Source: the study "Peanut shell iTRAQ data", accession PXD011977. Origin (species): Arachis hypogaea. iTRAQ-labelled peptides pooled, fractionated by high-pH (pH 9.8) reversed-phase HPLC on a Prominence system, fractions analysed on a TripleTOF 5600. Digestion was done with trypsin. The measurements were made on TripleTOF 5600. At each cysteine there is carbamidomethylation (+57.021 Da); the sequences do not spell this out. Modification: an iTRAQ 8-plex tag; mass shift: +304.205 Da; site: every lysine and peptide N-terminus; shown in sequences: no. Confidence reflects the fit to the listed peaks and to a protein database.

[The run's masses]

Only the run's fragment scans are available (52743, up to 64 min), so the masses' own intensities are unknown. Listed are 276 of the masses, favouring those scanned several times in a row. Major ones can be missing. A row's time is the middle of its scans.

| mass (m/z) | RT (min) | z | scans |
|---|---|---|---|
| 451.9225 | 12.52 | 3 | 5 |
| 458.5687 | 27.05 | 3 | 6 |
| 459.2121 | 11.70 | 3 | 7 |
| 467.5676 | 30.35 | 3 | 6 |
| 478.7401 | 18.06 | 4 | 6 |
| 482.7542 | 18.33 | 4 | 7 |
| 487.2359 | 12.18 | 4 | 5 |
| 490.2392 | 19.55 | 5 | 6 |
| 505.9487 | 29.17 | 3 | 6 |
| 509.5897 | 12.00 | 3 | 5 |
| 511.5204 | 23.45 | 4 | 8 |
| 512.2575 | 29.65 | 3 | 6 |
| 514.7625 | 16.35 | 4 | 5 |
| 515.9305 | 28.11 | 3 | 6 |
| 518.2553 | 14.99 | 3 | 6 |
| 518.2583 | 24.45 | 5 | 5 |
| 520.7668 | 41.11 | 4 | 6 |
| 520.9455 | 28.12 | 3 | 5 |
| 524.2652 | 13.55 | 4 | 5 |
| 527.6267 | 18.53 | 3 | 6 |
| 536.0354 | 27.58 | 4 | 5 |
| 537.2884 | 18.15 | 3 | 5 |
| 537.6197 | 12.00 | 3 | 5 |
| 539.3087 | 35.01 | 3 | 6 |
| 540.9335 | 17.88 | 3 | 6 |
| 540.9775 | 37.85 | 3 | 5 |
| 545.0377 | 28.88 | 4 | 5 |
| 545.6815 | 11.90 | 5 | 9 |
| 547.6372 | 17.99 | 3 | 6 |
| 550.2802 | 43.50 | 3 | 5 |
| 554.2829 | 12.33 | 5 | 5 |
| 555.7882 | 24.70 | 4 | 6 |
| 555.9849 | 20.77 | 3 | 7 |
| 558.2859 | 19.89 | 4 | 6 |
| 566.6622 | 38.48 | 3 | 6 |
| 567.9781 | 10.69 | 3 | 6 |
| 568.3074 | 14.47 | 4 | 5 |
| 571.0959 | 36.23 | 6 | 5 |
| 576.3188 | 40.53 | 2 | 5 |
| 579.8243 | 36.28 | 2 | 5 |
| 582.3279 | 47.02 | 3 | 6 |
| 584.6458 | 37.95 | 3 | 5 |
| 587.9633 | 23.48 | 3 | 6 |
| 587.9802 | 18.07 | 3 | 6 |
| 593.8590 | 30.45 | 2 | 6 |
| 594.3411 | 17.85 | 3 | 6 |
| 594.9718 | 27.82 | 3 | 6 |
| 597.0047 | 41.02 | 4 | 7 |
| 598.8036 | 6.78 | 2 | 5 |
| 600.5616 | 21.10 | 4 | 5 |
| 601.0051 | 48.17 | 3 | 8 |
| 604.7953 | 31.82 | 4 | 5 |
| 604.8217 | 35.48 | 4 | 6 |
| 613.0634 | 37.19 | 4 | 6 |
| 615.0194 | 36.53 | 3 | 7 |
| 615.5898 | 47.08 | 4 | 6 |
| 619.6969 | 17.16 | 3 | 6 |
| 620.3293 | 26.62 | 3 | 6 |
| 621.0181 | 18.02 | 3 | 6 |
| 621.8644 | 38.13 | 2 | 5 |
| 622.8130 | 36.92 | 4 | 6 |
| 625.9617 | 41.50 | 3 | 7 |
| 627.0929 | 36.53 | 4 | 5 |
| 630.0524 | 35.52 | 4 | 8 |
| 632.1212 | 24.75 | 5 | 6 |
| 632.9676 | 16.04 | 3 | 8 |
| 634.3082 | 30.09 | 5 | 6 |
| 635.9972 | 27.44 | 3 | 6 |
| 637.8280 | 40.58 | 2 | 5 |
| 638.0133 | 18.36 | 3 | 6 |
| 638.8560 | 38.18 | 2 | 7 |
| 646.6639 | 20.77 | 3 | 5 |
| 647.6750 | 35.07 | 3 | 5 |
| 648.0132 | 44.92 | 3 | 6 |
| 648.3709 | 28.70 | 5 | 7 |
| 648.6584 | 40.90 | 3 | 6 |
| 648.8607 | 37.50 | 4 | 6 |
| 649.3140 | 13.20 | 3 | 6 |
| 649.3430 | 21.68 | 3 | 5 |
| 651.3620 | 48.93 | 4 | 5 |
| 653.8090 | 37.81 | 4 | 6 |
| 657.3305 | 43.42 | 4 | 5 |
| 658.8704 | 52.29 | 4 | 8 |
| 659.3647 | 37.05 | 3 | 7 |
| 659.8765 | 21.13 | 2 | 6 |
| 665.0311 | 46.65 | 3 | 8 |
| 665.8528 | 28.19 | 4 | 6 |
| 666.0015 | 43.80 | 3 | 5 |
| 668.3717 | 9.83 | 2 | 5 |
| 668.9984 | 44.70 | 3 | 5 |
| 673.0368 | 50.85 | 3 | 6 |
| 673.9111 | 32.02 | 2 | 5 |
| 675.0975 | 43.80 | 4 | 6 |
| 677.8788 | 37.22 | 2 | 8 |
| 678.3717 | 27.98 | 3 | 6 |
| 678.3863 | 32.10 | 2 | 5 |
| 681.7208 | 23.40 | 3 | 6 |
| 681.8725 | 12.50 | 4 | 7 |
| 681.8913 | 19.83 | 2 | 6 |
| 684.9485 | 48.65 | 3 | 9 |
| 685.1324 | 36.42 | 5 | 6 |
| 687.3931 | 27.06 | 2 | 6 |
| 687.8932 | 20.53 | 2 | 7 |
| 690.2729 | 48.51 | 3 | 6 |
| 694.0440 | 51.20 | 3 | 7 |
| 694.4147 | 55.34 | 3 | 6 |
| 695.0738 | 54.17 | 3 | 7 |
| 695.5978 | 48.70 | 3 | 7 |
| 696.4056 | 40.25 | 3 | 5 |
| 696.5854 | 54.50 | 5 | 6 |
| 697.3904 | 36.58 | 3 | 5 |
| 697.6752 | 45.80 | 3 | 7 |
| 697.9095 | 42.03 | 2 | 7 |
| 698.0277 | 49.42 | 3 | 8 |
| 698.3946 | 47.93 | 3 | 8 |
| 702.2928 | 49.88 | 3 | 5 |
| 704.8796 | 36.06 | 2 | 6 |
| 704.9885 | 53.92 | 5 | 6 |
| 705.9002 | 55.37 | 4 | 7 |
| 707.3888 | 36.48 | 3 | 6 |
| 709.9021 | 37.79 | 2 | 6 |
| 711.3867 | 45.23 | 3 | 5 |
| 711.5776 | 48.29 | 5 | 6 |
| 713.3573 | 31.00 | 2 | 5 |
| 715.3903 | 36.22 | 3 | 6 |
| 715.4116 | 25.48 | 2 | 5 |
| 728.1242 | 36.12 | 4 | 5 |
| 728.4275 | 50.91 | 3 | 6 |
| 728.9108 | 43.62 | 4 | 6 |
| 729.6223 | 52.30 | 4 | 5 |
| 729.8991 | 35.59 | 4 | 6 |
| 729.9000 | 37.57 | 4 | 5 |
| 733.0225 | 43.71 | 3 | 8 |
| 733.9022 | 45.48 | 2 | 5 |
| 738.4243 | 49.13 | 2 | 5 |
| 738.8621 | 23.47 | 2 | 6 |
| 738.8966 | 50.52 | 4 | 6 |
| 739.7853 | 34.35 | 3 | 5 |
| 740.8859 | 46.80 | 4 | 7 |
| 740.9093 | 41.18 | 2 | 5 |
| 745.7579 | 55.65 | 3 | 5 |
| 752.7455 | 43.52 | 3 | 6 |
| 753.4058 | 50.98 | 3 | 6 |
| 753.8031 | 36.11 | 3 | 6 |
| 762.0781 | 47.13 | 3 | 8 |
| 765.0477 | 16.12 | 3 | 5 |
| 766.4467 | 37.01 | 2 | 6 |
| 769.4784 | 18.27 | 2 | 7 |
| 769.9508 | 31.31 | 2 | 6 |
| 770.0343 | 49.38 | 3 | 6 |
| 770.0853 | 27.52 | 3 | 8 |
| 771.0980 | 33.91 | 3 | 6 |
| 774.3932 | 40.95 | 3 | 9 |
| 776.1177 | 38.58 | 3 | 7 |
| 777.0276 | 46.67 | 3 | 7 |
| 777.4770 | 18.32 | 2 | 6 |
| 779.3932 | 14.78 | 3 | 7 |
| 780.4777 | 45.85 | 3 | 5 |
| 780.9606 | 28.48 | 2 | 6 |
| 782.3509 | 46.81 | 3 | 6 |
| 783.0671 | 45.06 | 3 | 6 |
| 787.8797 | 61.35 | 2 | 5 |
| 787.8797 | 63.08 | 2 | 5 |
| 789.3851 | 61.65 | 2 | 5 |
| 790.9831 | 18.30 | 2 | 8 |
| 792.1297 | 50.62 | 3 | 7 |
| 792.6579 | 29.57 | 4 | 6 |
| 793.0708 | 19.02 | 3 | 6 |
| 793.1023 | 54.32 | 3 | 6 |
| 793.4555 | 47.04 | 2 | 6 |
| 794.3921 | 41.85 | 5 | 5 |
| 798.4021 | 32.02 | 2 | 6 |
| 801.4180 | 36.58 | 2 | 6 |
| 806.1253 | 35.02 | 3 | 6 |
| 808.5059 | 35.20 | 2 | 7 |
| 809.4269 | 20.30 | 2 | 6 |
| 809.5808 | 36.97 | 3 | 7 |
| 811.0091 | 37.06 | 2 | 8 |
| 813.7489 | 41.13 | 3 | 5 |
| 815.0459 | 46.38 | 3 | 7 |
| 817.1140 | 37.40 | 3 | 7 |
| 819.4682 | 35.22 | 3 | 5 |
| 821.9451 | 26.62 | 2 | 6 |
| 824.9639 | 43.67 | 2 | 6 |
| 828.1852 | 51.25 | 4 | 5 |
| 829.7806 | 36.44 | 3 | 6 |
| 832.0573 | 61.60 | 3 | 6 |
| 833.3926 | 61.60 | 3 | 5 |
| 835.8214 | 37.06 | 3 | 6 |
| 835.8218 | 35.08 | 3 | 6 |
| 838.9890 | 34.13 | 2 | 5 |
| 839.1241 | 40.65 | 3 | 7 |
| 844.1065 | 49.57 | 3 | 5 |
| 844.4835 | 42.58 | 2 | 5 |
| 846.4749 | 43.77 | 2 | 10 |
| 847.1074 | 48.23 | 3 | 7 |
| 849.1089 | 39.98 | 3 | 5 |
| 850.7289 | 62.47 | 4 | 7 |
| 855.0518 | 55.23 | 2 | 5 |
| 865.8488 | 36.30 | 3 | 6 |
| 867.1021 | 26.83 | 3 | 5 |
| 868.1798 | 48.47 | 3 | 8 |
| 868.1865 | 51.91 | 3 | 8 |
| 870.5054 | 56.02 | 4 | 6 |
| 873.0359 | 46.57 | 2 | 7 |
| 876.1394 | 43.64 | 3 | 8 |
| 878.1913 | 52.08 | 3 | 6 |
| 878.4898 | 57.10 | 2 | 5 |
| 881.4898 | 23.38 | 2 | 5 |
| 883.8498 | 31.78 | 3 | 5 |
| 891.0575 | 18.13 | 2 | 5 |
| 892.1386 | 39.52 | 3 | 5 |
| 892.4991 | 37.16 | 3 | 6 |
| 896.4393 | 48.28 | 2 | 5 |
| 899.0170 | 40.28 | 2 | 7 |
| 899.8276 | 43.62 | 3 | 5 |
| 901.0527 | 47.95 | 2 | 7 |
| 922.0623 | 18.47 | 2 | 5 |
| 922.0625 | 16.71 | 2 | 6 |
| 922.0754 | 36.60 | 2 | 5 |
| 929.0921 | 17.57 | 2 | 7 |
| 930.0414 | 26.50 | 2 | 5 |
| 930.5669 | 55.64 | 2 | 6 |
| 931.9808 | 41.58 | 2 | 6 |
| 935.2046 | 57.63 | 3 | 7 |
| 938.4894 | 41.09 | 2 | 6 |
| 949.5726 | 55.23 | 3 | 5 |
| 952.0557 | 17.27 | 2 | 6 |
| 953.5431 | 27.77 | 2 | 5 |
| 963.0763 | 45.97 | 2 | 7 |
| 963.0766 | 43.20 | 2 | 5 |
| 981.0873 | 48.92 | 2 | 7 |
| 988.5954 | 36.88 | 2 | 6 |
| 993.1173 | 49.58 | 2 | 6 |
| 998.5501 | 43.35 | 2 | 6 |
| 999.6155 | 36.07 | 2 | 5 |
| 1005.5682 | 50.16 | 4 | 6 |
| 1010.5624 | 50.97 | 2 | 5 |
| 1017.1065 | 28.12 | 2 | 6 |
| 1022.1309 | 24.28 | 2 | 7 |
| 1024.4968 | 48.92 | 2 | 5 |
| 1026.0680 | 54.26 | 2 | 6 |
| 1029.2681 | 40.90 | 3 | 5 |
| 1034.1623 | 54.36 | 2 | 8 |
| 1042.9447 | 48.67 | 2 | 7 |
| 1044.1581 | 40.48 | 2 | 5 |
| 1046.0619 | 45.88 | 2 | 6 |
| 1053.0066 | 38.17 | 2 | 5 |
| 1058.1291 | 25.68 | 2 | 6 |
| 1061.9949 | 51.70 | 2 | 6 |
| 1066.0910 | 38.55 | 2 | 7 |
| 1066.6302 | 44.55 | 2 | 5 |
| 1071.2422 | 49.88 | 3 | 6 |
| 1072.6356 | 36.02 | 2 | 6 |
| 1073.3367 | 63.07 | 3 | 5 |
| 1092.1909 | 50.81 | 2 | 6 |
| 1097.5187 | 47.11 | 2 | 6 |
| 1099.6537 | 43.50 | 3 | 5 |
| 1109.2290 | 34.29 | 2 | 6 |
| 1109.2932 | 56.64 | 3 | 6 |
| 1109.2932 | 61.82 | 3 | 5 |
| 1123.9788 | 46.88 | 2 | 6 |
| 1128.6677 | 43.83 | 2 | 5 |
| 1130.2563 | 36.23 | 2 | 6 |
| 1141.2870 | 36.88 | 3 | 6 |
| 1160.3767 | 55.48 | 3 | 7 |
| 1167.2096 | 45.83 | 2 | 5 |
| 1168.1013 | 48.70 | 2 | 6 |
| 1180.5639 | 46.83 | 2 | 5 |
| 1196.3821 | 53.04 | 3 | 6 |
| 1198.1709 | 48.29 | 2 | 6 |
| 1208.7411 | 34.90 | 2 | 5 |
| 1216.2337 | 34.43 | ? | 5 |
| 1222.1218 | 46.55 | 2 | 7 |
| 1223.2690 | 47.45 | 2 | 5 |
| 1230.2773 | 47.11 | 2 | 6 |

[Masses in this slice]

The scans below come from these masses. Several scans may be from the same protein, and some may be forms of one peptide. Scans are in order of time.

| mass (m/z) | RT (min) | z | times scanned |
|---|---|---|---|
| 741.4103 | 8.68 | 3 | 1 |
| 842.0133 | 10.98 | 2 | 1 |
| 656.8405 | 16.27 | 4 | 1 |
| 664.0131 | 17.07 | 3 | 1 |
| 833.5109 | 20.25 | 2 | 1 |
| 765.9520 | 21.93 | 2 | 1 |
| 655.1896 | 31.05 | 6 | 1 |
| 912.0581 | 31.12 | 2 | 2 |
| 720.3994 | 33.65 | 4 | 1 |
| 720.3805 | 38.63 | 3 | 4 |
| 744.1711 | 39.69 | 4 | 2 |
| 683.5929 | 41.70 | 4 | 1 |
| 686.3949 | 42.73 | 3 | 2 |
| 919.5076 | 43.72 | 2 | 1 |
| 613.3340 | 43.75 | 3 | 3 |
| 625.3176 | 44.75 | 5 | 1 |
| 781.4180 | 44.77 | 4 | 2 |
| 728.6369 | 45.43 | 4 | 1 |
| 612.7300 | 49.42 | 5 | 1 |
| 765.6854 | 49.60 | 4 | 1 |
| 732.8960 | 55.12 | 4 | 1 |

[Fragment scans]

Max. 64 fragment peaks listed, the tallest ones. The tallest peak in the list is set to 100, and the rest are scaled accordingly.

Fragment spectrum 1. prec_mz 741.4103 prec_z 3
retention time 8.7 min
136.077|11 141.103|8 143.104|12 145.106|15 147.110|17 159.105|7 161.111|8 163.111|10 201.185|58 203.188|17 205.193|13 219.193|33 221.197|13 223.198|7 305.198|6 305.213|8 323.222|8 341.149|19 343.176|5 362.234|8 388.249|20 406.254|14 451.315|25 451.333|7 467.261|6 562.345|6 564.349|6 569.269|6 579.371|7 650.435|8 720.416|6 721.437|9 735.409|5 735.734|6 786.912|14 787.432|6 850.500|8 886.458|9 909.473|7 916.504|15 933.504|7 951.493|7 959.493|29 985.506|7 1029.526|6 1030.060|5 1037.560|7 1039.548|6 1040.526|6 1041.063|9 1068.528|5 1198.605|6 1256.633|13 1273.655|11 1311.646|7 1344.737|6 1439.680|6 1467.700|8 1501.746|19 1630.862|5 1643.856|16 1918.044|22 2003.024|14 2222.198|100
Ranking:
* TWQGRPENVEAAQK (prob. 99%)
Source protein: Fructose-bisphosphate aldolase (Ahy_B09g099913, A0A444XV97)
Fragment annotation: 305.213 (cleaved tag), 406.254 (b1), 451.315 (y1), 467.261 (b5++), 562.345 (y2-NH3), 564.349 (a2), 579.371 (y2), 721.437 (y4), 735.409 (p-H2O+++), 735.734 (p-NH3+++), 786.912 (b11++), 850.500 (y5), 886.458 (b13++), 916.504 (b5-NH3), 933.504 (b5), 1256.633 (b8-NH3), 1273.655 (b8), 1501.746 (b10), 1630.862 (y12), 1643.856 (b12), 2222.198 (p)

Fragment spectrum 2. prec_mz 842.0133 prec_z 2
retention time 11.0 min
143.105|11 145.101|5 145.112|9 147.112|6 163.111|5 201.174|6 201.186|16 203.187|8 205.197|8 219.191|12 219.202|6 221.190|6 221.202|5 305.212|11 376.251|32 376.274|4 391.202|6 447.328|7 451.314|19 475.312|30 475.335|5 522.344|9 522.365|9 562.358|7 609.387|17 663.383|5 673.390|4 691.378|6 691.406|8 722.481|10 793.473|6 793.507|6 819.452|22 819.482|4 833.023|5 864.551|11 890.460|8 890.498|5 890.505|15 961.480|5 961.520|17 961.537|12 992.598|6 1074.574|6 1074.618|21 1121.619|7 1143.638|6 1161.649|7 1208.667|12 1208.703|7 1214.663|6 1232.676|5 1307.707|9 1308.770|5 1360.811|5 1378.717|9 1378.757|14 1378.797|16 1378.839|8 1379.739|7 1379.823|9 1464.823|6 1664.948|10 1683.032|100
Ranking:
* AVSEQAALSAK (prob. 99%)
Source protein: ACB domain-containing protein (Ahy_A09g044692, A0A445BKI9)
Fragment annotation: 305.212 (cleaved tag), 376.251 (b1), 447.328 (a2), 451.314 (y1), 475.312 (b2), 522.365 (y2), 562.358 (b3), 609.387 (y3), 673.390 (b4-H2O), 691.406 (b4), 722.481 (y4), 793.507 (y5), 819.452 (b5), 864.551 (y6), 890.498 (b6), 961.520 (b7), 992.598 (y7), 1074.618 (b8), 1143.638 (b9-H2O), 1161.649 (b9), 1208.667 (y9), 1214.663 (b10-H2O), 1232.676 (b10)

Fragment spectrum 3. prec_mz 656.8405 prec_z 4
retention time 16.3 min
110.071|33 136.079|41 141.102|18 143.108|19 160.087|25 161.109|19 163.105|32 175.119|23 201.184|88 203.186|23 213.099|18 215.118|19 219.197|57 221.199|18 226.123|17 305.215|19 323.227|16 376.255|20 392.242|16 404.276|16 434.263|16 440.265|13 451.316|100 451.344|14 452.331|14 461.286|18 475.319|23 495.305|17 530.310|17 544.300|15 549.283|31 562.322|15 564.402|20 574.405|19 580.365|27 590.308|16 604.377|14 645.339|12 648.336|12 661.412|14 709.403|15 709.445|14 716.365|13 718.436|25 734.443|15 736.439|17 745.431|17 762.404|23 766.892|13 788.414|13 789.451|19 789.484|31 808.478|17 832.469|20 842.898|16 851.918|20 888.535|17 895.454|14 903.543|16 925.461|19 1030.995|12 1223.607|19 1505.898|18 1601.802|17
Ranking:
* EDVNYINAHATSTPAGDLK (prob. 99%)
Source protein: beta-ketoacyl-[acyl-carrier-protein] synthase I (Ahy_A01g001737, A0A445EPL9)
Fragment annotation: 110.071 (immonium H), 136.079 (immonium Y), 305.215 (cleaved tag), 434.263 (b1), 451.316 (y1), 549.283 (b2), 564.402 (y2), 661.412 (y3-H2O), 716.365 (b10++), 718.436 (y4-H2O), 736.439 (y4), 762.404 (b4), 766.892 (b11++), 789.484 (y5-H2O), 851.918 (b13-H2O++), 925.461 (b5), 1030.995 (b17++), 1223.607 (b8), 1601.802 (b12-H2O)

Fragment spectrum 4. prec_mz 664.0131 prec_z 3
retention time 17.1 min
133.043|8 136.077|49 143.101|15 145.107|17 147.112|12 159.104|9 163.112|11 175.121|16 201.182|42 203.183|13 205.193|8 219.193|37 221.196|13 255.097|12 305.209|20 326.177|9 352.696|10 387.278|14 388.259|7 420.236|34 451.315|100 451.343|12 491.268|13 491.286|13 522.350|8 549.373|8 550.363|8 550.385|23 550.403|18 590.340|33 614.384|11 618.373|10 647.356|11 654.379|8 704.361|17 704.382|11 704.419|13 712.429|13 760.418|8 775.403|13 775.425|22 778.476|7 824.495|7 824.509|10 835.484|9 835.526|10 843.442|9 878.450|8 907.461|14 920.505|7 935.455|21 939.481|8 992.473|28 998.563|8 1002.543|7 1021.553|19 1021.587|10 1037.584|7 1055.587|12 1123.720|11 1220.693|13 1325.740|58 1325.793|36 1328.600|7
Ranking:
* DAVGGACGYGDLVK (prob. 99%)
Source protein: Expansin (Ahy_A07g032277, A0A445C6I8)
Fragment annotation: 133.043 (immonium C(cam)), 136.077 (immonium Y), 305.209 (cleaved tag), 420.236 (b1), 451.315 (y1), 491.286 (b2), 550.385 (y2), 590.340 (b3), 647.356 (b4), 704.382 (b5), 775.425 (b6), 835.526 (y5), 935.455 (b7), 992.473 (b8), 998.563 (y6), 1037.584 (y7-H2O), 1055.587 (y7)

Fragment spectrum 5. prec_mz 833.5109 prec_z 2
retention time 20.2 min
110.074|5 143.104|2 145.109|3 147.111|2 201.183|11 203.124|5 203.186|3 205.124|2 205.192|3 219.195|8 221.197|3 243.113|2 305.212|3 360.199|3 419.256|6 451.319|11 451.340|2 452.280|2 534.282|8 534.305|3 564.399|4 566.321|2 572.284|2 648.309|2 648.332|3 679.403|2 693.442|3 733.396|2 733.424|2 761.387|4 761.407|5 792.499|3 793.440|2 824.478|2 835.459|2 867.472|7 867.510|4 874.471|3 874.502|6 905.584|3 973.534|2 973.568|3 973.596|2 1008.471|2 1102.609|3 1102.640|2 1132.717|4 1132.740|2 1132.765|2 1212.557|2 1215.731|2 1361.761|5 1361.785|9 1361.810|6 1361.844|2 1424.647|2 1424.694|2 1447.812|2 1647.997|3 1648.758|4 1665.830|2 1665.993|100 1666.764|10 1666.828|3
Ranking:
* NDGGIIVEIK (prob. 99%)
Source protein: Uncharacterized protein (Ahy_B08g094224, A0A444Y8H9)
Fragment annotation: 305.212 (cleaved tag), 419.256 (b1), 451.319 (y1), 534.282 (b2), 564.399 (y2), 648.332 (b4), 693.442 (y3), 761.407 (b5), 792.499 (y4), 874.502 (b6), 905.584 (y5), 973.568 (b7), 1102.609 (b8), 1132.717 (y8), 1665.993 (p)

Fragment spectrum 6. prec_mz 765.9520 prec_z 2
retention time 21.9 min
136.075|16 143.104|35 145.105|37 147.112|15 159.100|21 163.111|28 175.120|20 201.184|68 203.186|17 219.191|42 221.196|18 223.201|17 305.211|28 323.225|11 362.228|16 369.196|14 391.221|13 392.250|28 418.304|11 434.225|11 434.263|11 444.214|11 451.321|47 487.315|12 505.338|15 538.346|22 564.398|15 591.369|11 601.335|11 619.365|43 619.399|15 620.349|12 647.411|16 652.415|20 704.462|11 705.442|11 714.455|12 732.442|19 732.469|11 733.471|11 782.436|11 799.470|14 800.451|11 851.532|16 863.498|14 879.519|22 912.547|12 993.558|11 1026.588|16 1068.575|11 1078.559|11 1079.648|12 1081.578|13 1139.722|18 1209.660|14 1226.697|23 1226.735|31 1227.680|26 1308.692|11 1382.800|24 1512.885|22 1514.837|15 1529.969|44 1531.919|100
Ranking:
* SLNIFNSK (prob. 99%)
Source protein: Puromycin-sensitive aminopeptidase (Ahy_B03g064170, A0A444ZZ57)
Fragment annotation: 305.211 (cleaved tag), 391.221 (y4-H2O++), 392.250 (b1), 451.321 (y1), 487.315 (b2-H2O), 505.338 (b2), 538.346 (y2), 591.369 (a3), 619.365 (b3), 704.462 (a4), 714.455 (b4-H2O), 732.469 (b4), 782.436 (y4-NH3), 799.470 (y4), 851.532 (a5), 879.519 (b5), 912.547 (y5), 993.558 (b6), 1026.588 (y6)

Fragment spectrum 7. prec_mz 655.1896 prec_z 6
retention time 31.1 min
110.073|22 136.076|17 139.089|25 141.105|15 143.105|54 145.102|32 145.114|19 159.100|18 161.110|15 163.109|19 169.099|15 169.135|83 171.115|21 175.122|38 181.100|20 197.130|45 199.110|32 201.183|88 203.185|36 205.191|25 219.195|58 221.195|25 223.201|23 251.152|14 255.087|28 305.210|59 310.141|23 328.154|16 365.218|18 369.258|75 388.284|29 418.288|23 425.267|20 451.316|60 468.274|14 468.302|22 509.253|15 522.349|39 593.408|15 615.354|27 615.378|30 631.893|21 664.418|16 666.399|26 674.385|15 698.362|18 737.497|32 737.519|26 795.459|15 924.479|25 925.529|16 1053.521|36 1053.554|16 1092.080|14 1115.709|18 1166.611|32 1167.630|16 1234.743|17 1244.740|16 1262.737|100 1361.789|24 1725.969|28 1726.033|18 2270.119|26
Ranking:
* KPTPTEVVPVSPEDDQKIEEELQHLR (prob. 90%)
Source protein: Pyruvate kinase (DS421_19g676130, A0A6B9VHT6)
Fragment annotation: 110.073 (immonium H), 175.122 (y1), 305.210 (cleaved tag), 369.258 (b1++), 425.267 (y3), 468.302 (b3++), 631.893 (b6++), 666.399 (y5), 737.519 (b1), 795.459 (y6), 924.479 (y7), 1053.521 (y8), 1092.080 (y15++), 1115.709 (b5-H2O), 1166.611 (y9), 1244.740 (b6-H2O), 1262.737 (b6), 1726.033 (b11-H2O), 2270.119 (y16)

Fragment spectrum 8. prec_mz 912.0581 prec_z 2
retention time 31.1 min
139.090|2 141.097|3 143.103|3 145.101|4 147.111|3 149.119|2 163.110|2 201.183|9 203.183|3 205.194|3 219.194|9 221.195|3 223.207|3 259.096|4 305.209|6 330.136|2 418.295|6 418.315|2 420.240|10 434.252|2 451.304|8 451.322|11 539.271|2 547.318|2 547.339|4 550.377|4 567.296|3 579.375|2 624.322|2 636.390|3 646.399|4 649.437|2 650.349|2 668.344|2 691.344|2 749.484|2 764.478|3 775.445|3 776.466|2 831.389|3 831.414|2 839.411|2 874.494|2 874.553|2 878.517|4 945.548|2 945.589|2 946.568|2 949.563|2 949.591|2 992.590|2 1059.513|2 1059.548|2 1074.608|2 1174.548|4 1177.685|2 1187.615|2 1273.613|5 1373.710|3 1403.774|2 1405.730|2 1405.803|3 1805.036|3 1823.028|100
Ranking:
* LEVEVAELGQK (prob. 99%)
Source protein: ACB domain-containing protein (Ahy_A09g044692, A0A445BKI9)
Fragment annotation: 418.295 (b1), 451.322 (y1), 547.339 (b2), 579.375 (y2), 636.390 (y3), 646.399 (b3), 749.484 (y4), 775.445 (b4), 878.517 (y5), 945.548 (b6), 949.563 (y6), 1074.608 (b7), 1177.685 (y8), 1405.803 (y10)

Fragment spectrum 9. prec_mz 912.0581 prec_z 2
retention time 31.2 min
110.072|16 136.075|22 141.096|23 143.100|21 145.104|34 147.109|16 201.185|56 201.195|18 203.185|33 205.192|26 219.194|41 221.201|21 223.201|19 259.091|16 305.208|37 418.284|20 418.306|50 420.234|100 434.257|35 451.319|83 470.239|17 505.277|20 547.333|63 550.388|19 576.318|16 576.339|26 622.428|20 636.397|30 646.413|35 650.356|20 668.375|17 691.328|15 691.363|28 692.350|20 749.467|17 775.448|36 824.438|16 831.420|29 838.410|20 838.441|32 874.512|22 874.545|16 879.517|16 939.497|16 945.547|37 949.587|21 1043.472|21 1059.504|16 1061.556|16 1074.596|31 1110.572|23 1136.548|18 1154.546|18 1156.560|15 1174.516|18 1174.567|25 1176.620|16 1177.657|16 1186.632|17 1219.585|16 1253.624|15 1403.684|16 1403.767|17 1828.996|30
The same precursor as scan 8 and at about the same time. Shared peaks include that scan's b2, b3, b4, b6, b7, y1 and y3.
Ranking:
* LEVEVAELGQK (prob. 99%)
Source protein: ACB domain-containing protein (Ahy_A09g044692, A0A445BKI9)
Fragment annotation: 451.319 (y1), 547.333 (b2), 636.397 (y3), 646.413 (b3), 775.448 (b4), 874.512 (b5), 945.547 (b6), 1074.596 (b7), 1177.657 (y8)

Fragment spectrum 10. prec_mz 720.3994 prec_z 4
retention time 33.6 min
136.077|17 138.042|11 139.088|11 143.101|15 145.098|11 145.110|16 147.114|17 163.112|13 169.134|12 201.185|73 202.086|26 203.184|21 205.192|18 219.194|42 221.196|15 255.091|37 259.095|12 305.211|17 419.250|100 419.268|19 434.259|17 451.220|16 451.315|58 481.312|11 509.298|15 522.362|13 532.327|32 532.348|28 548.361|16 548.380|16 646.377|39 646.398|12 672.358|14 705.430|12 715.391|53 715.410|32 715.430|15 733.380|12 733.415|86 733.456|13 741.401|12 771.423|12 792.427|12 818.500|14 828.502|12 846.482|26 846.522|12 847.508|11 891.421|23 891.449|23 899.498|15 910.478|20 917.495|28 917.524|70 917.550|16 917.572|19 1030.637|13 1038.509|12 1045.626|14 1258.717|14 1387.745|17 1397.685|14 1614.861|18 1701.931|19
Ranking:
* NINSLALFSNIEVNPRPDEK (prob. 99%)
Source protein: Uncharacterized protein (Ahy_B08g094224, A0A444Y8H9)
Fragment annotation: 305.211 (cleaved tag), 419.250 (b1), 451.315 (y1), 532.348 (b2), 646.377 (b3), 715.410 (b4-H2O), 733.415 (b4), 792.427 (y4), 818.500 (a5), 828.502 (b5-H2O), 846.482 (b5), 917.524 (b6), 1030.637 (b7), 1258.717 (y8), 1387.745 (y9), 1614.861 (y11), 1701.931 (y12)

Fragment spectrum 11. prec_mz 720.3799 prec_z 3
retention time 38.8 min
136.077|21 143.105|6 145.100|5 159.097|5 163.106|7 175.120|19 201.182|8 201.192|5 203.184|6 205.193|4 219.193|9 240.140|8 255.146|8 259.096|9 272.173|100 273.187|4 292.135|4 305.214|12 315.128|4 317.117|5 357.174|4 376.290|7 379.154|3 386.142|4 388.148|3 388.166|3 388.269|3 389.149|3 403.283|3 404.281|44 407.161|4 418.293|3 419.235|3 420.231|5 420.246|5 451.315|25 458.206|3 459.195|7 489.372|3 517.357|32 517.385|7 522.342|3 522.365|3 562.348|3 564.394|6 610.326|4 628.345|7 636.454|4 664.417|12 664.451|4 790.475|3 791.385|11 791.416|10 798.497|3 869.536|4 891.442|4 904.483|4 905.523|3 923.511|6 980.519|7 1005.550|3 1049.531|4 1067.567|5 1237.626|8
Ranking:
* VLFGSDGSSTLYQLDPR (prob. 99%)
Source protein: non-specific serine/threonine protein kinase (Ahy_B05g073906, A0A444YXC0)
Fragment annotation: 136.077 (immonium Y), 175.120 (y1), 255.146 (y2-NH3), 272.173 (y2), 305.214 (cleaved tag), 376.290 (a1), 404.281 (b1), 489.372 (a2), 517.357 (b2), 610.326 (y5-H2O), 628.345 (y5), 790.475 (b5-H2O), 791.416 (y6), 904.483 (y7), 923.511 (b6), 980.519 (b7), 1005.550 (y8), 1067.567 (b8), 1237.626 (b10-H2O)

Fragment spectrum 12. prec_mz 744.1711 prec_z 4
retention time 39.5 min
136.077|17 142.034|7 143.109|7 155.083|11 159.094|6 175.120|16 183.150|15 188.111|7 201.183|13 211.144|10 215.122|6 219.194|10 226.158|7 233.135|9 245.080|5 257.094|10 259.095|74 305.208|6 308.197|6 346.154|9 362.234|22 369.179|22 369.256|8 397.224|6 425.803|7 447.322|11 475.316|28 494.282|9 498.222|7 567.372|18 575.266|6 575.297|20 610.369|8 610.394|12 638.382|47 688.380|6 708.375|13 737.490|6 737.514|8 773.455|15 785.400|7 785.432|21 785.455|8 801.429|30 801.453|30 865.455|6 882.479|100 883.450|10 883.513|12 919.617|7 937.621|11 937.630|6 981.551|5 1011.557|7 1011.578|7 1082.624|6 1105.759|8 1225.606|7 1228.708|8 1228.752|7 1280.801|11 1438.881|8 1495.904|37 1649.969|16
Ranking:
* KLSPVFTGGPGVDEVPPIWVDR (prob. 99%)
Source protein: Uncharacterized protein (Ahy_B08g094224, A0A444Y8H9)
Fragment annotation: 159.094 (immonium W), 175.120 (y1), 308.197 (internal PPI), 369.179 (internal PGVD), 369.256 (b1++), 397.224 (internal PIW), 425.803 (b2++), 498.222 (internal PGVDE), 567.372 (b5++), 575.297 (y4), 688.380 (y5), 737.514 (b1), 785.432 (y6), 865.455 (y7-NH3), 882.479 (y7), 919.617 (b3-H2O), 937.630 (b3), 981.551 (y8), 1225.606 (y10), 1280.801 (b6), 1438.881 (b8), 1495.904 (b9), 1649.969 (b11)

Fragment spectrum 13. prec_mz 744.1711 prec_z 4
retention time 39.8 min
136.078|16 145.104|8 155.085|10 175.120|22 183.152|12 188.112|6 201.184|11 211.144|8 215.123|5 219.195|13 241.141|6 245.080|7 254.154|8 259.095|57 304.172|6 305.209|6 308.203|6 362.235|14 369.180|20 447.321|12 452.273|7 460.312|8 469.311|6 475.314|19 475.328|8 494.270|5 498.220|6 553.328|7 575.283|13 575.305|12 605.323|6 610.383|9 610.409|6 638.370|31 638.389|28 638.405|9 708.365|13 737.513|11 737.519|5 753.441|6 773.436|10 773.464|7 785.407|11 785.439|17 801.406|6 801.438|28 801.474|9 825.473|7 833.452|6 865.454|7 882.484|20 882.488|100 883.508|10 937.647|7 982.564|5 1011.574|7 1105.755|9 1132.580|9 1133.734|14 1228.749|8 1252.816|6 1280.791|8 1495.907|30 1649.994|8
The same precursor as scan 12 and at about the same time. The peaks in common include that scan's b1, b3, b9, b11, y1, y4, y6 and y7.
Ranking:
* KLSPVFTGGPGVDEVPPIWVDR (prob. 90%)
Source protein: Uncharacterized protein (Ahy_B08g094224, A0A444Y8H9)
Fragment annotation: 175.120 (y1), 460.312 (b3-H2O++), 469.311 (b3++), 575.283 (y4), 737.513 (b1), 785.439 (y6), 865.454 (y7-NH3), 882.484 (y7), 937.647 (b3), 1105.755 (a5), 1133.734 (b5), 1495.907 (b9), 1649.994 (b11)

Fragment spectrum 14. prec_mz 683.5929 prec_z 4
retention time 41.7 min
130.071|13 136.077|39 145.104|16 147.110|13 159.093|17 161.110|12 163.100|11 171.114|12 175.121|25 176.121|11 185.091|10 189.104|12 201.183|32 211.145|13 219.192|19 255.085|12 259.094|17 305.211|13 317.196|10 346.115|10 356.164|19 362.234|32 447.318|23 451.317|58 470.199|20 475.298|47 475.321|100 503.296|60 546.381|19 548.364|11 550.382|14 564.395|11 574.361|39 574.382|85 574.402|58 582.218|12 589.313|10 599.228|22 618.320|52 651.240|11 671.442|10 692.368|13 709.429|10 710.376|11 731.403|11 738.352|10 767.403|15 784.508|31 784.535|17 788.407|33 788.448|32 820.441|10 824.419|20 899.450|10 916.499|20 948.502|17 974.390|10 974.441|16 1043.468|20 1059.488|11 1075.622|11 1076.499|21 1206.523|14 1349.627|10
Ranking:
* GLVPLPGSNNESWCQGLDGLASR (prob. 99%)
Source protein: Fructose-bisphosphate aldolase (Ahy_B09g099913, A0A444XV97)
Fragment annotation: 159.093 (immonium W), 175.121 (y1), 362.234 (b1), 447.318 (a2), 470.199 (internal PGSNN), 475.321 (b2), 503.296 (y5), 574.382 (b3), 618.320 (y6), 671.442 (b4), 731.403 (y7), 784.535 (b5), 899.450 (y9-NH3), 916.499 (y9), 974.441 (y18++), 1059.488 (y10-NH3), 1076.499 (y10), 1349.627 (y12)

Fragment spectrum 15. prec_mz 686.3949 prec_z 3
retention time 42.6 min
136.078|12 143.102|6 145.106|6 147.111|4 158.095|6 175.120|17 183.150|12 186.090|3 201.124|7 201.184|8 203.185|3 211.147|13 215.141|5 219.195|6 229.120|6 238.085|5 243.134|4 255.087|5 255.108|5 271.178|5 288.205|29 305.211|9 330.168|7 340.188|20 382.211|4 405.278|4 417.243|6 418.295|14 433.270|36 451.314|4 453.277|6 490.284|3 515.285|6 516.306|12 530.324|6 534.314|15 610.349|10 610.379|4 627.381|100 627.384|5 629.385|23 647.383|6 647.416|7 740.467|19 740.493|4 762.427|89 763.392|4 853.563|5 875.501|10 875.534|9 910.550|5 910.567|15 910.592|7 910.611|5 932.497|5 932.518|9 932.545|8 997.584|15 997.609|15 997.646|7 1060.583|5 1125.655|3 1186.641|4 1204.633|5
Ranking:
* QTLDLGQSGLIPLEIR (prob. 99%)
Source protein: Selenium-binding protein (Ahy_B03g068764, A0A445AAR7)
Fragment annotation: 158.095 (y1-NH3), 175.120 (y1), 243.134 (internal LE), 271.178 (y2-NH3), 288.205 (y2), 305.211 (cleaved tag), 340.188 (internal PLE), 405.278 (a1), 417.243 (y3), 433.270 (b1), 516.306 (b2-H2O), 530.324 (y4), 534.314 (b2), 610.349 (y5-NH3), 627.384 (y5), 629.385 (b3-H2O), 740.467 (y6), 762.427 (b4), 853.563 (y7), 875.501 (b5), 910.567 (y8), 932.545 (b6), 997.609 (y9), 1060.583 (b7), 1125.655 (y10), 1186.641 (b9-H2O), 1204.633 (b9)

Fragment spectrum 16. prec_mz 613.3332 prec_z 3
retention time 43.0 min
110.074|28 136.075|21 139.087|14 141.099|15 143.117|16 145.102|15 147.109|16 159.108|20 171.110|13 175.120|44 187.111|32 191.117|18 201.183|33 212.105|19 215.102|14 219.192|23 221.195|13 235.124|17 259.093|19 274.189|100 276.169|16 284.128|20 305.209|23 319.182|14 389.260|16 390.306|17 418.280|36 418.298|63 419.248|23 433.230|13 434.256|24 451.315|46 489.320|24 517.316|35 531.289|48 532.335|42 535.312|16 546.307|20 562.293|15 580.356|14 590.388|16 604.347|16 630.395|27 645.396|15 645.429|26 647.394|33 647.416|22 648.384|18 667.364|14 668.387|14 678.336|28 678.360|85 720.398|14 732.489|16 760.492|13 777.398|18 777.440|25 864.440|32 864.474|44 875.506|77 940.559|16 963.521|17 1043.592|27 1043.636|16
Ranking:
* LATGIDVSVFAADVR (prob. 99%)
Source protein: 3-dehydrosphinganine reductase (Ahy_B04g069407, A0A444ZCQ9)
Fragment annotation: 175.120 (y1), 274.189 (y2), 390.306 (a1), 418.298 (b1), 531.289 (y5), 590.388 (b3), 647.394 (b4), 678.360 (y6), 760.492 (b5), 777.440 (y7), 864.474 (y8), 875.506 (b6), 963.521 (y9), 1043.592 (b8-H2O)

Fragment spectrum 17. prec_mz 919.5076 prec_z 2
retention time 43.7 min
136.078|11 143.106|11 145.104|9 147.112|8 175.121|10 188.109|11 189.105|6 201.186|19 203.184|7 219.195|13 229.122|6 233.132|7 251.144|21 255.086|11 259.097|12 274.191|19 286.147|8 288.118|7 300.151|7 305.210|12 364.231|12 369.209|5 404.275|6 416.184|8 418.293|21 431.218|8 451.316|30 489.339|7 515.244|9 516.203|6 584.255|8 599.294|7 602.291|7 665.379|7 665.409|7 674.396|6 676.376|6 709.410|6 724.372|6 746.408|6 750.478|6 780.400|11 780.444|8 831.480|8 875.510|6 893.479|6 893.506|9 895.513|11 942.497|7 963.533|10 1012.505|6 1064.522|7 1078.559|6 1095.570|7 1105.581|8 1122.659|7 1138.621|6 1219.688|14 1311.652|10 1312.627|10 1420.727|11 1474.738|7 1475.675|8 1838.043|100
Same neutral mass as scan 16, in a different charge state. Recurring here: that scan's b1, b6, y1, y2 and y9.
Ranking:
* LATGIDVSVFAADVR (prob. 90%)
Source protein: 3-dehydrosphinganine reductase (Ahy_B04g069407, A0A444ZCQ9)
Fragment annotation: 175.121 (y1), 274.191 (y2), 418.293 (b1), 489.339 (b2), 875.510 (b6), 963.533 (y9), 1078.559 (y10), 1420.727 (y14), 1838.043 (p)

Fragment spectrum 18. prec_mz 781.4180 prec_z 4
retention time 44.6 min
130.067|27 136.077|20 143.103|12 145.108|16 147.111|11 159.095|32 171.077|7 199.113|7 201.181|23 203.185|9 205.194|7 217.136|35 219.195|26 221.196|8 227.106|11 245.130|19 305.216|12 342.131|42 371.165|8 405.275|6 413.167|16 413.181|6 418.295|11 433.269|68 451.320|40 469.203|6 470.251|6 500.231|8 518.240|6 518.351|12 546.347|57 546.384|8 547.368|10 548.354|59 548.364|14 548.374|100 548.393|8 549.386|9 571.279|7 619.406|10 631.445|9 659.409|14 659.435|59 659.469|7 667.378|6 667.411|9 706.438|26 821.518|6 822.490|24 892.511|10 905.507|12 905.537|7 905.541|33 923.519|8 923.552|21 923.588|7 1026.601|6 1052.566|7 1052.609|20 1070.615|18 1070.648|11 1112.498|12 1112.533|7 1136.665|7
Ranking:
* QLIYTFPEDASTSTGAPFWSAPK (prob. 99%)
Source protein: E1 ubiquitin-activating enzyme (Ahy_A07g032472, A0A445C6Y4)
Fragment annotation: 136.077 (immonium Y), 342.131 (internal PED), 405.275 (a1), 413.167 (internal PEDA), 433.269 (b1), 451.320 (y1), 518.240 (internal PFWS), 518.351 (a2), 546.347 (b2), 548.374 (y2), 619.406 (y3), 631.445 (a3), 659.435 (b3), 706.438 (y4), 822.490 (b4), 892.511 (y5), 905.541 (b5-H2O), 923.552 (b5), 1052.609 (b6-H2O), 1070.615 (b6)

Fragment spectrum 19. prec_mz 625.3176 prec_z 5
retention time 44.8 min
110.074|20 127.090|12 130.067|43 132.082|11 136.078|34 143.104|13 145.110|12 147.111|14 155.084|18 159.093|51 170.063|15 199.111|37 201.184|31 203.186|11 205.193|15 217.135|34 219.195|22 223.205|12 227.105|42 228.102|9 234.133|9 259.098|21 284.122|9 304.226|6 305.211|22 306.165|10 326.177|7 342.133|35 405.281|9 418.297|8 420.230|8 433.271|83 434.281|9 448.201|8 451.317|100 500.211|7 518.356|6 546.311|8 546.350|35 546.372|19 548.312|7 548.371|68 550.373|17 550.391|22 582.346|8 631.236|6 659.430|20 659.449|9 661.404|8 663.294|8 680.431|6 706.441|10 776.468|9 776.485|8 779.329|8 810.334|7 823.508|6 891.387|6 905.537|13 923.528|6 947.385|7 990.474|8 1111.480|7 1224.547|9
The same neutral mass as scan 18, in a different charge state and at about the same time. The peaks in common include that scan's b1, b2, y1, y2 and y4.
Ranking:
* QLIYTFPEDASTSTGAPFWSAPK (prob. 90%)
Source protein: E1 ubiquitin-activating enzyme (Ahy_A07g032472, A0A445C6Y4)
Fragment annotation: 136.078 (immonium Y), 159.093 (immonium W), 305.211 (cleaved tag), 405.281 (a1), 433.271 (b1), 451.317 (y1), 518.356 (a2), 546.350 (b2), 548.371 (y2), 706.441 (y4), 905.537 (b5-H2O)

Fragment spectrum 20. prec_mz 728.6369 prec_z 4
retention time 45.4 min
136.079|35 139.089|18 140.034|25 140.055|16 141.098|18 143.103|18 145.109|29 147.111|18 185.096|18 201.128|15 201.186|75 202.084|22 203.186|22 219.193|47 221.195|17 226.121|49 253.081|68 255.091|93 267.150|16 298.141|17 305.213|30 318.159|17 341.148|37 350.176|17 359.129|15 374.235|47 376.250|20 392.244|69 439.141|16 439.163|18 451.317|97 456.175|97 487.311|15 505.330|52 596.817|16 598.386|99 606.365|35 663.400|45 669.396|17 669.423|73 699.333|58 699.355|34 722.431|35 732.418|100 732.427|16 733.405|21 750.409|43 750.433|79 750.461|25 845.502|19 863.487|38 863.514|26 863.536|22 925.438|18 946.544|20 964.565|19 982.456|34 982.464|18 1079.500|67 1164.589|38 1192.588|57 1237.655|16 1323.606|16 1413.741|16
Ranking:
* SLTGSITTSNFFNPQDDLAFK (prob. 99%)
Source protein: Uncharacterized protein (Ahy_B08g094224, A0A444Y8H9)
Fragment annotation: 305.213 (cleaved tag), 341.148 (internal PQD), 392.244 (b1), 451.317 (y1), 456.175 (internal PQDD), 487.311 (b2-H2O), 505.330 (b2), 598.386 (y2), 606.365 (b3), 663.400 (b4), 669.423 (y3), 722.431 (a5), 732.418 (b5-H2O), 750.433 (b5), 845.502 (b6-H2O), 863.514 (b6), 946.544 (b7-H2O), 964.565 (b7), 1237.655 (y8), 1413.741 (b11)

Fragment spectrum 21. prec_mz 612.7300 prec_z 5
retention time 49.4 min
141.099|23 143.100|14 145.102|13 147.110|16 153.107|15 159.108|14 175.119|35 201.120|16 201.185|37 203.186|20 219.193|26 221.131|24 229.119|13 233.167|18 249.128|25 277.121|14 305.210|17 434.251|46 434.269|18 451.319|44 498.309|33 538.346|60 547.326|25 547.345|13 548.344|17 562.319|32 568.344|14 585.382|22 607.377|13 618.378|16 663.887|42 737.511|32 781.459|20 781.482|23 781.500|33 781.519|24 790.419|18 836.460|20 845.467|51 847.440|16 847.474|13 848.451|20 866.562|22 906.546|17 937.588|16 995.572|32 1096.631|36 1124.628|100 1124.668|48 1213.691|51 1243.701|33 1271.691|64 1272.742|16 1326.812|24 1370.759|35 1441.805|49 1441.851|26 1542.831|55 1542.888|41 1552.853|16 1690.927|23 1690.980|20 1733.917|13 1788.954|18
Ranking:
* KEEEFVFTDIFERPVPSLLR (prob. 99%)
Source protein: Puromycin-sensitive aminopeptidase (Ahy_B03g064170, A0A444ZZ57)
Fragment annotation: 175.119 (y1), 305.210 (cleaved tag), 498.309 (b3++), 568.344 (y5-NH3), 585.382 (y5), 607.377 (internal PVPSLL), 663.887 (y11++), 737.511 (b1), 781.500 (y7), 836.460 (y14-H2O++), 845.467 (y14++), 866.562 (b2), 937.588 (y8), 1124.628 (b4), 1213.691 (y10), 1271.691 (b5), 1326.812 (y11), 1370.759 (b6), 1441.805 (y12), 1542.888 (y13), 1733.917 (b9)

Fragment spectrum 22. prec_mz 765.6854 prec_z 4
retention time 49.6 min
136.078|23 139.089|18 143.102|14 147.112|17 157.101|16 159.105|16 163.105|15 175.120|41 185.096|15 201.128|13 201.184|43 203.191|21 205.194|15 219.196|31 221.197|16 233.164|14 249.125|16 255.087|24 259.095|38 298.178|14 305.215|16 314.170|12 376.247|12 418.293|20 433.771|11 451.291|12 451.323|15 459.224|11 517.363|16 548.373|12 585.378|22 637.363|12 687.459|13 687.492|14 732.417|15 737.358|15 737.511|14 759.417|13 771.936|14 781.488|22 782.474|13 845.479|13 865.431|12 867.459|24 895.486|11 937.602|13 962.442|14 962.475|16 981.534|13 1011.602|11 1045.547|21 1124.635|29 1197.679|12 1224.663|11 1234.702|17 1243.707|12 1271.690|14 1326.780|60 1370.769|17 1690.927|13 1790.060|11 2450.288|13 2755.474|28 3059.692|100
Same neutral mass as scan 21, at another charge and at about the same time. The peaks in common include scan 21's b4, b5, b6, y1, y5, y7, y8 and y14++.
Ranking:
* KEEEFVFTDIFERPVPSLLR (prob. 99%)
Source protein: Puromycin-sensitive aminopeptidase (Ahy_B03g064170, A0A444ZZ57)
Fragment annotation: 175.120 (y1), 433.771 (b2++), 585.378 (y5), 737.511 (b1), 759.417 (b7++), 771.936 (y13++), 781.488 (y7), 845.479 (y14++), 867.459 (b9++), 937.602 (y8), 1124.635 (b4), 1243.707 (a5), 1271.690 (b5), 1326.780 (y11), 1370.769 (b6), 2755.474 (b18-NH3), 3059.692 (p)

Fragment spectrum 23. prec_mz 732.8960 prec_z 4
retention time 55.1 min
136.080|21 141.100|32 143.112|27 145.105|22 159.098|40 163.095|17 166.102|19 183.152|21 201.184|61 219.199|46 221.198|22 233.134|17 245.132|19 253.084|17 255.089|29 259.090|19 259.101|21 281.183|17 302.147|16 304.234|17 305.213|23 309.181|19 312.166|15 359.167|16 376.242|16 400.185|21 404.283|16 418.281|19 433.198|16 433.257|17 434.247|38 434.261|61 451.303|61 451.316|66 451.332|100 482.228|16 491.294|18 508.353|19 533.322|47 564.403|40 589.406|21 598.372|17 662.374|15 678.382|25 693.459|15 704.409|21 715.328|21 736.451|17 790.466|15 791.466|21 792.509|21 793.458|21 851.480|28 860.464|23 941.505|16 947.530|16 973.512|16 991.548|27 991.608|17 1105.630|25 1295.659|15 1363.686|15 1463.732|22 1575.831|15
Ranking:
* EPFISLNPFGQVPAFEDGDLK (prob. 45%)
* EPFLSLNPFGQVPAFEDGDLK (prob. 45%)
Source protein: glutathione transferase (Ahy_A02g005074, A0A445E631)
Fragment annotation (first sequence): 305.213 (cleaved tag), 434.261 (b1), 451.316 (y1), 564.403 (y2), 678.382 (b3), 736.451 (y4), 791.466 (b4), 851.480 (y5), 1105.630 (b7), 1295.659 (y9)

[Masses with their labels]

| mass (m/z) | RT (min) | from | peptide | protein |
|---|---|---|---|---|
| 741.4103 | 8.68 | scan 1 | TWQGRPENVEAAQK | Fructose-bisphosphate aldolase (A0A444XV97) |
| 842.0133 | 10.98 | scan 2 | AVSEQAALSAK | ACB domain-containing protein (A0A445BKI9) |
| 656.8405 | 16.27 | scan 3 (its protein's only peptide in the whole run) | EDVNYINAHATSTPAGDLK | beta-ketoacyl-[acyl-carrier-protein] synthase I (A0A445EPL9) (rests on one peptide) |
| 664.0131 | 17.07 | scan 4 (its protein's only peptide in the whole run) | DAVGGACGYGDLVK | Expansin (A0A445C6I8) (rests on one peptide) |
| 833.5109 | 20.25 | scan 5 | NDGGIIVEIK | Uncharacterized protein (A0A444Y8H9) |
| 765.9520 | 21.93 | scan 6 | SLNIFNSK | Puromycin-sensitive aminopeptidase (A0A444ZZ57) |
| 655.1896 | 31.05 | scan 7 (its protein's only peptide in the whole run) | KPTPTEVVPVSPEDDQKIEEELQHLR | Pyruvate kinase (A0A6B9VHT6) (rests on one peptide) |
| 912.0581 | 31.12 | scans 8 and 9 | LEVEVAELGQK | ACB domain-containing protein (A0A445BKI9) |
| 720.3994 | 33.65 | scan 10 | NINSLALFSNIEVNPRPDEK | Uncharacterized protein (A0A444Y8H9) |
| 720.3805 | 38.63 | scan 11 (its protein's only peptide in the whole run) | VLFGSDGSSTLYQLDPR | non-specific serine/threonine protein kinase (A0A444YXC0) (rests on one peptide) |
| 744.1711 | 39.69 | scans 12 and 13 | KLSPVFTGGPGVDEVPPIWVDR | Uncharacterized protein (A0A444Y8H9) |
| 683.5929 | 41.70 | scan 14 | GLVPLPGSNNESWCQGLDGLASR | Fructose-bisphosphate aldolase (A0A444XV97) |
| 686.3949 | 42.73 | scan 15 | QTLDLGQSGLIPLEIR | Selenium-binding protein (A0A445AAR7) |
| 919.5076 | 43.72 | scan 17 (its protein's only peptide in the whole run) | LATGIDVSVFAADVR | 3-dehydrosphinganine reductase (A0A444ZCQ9) (rests on one peptide) |
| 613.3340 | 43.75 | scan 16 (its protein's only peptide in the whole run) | LATGIDVSVFAADVR | 3-dehydrosphinganine reductase (A0A444ZCQ9) (rests on one peptide) |
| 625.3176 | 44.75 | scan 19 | QLIYTFPEDASTSTGAPFWSAPK | E1 ubiquitin-activating enzyme (A0A445C6Y4) |
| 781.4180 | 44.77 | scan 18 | QLIYTFPEDASTSTGAPFWSAPK | E1 ubiquitin-activating enzyme (A0A445C6Y4) |
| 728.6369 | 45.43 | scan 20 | SLTGSITTSNFFNPQDDLAFK | Uncharacterized protein (A0A444Y8H9) |
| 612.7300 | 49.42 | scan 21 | KEEEFVFTDIFERPVPSLLR | Puromycin-sensitive aminopeptidase (A0A444ZZ57) |
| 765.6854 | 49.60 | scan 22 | KEEEFVFTDIFERPVPSLLR | Puromycin-sensitive aminopeptidase (A0A444ZZ57) |
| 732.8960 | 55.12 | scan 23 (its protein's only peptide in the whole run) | EPFISLNPFGQVPAFEDGDLK (I or L uncertain) | glutathione transferase (A0A445E631) (rests on one peptide) |

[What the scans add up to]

- Scans 1 and 14: 2 peptides of Fructose-bisphosphate aldolase (Ahy_B09g099913, A0A444XV97). These scans cover residues 146-168 and 344-357 of its 394 residues.
- Scans 2, 8 and 9: 2 peptides of ACB domain-containing protein (Ahy_A09g044692, A0A445BKI9). These scans cover residues 607-617 and 636-646 of its 670 residues.
- Scans 5, 10, 12, 13 and 20: 4 peptides of Uncharacterized protein (Ahy_B08g094224, A0A444Y8H9). These scans cover residues 839-868, 917-937 and 965-986 of its 1308 residues.
- Scans 6, 21 and 22: 2 peptides of Puromycin-sensitive aminopeptidase (Ahy_B03g064170, A0A444ZZ57). These scans cover residues 365-372 and 728-747 of its 1084 residues.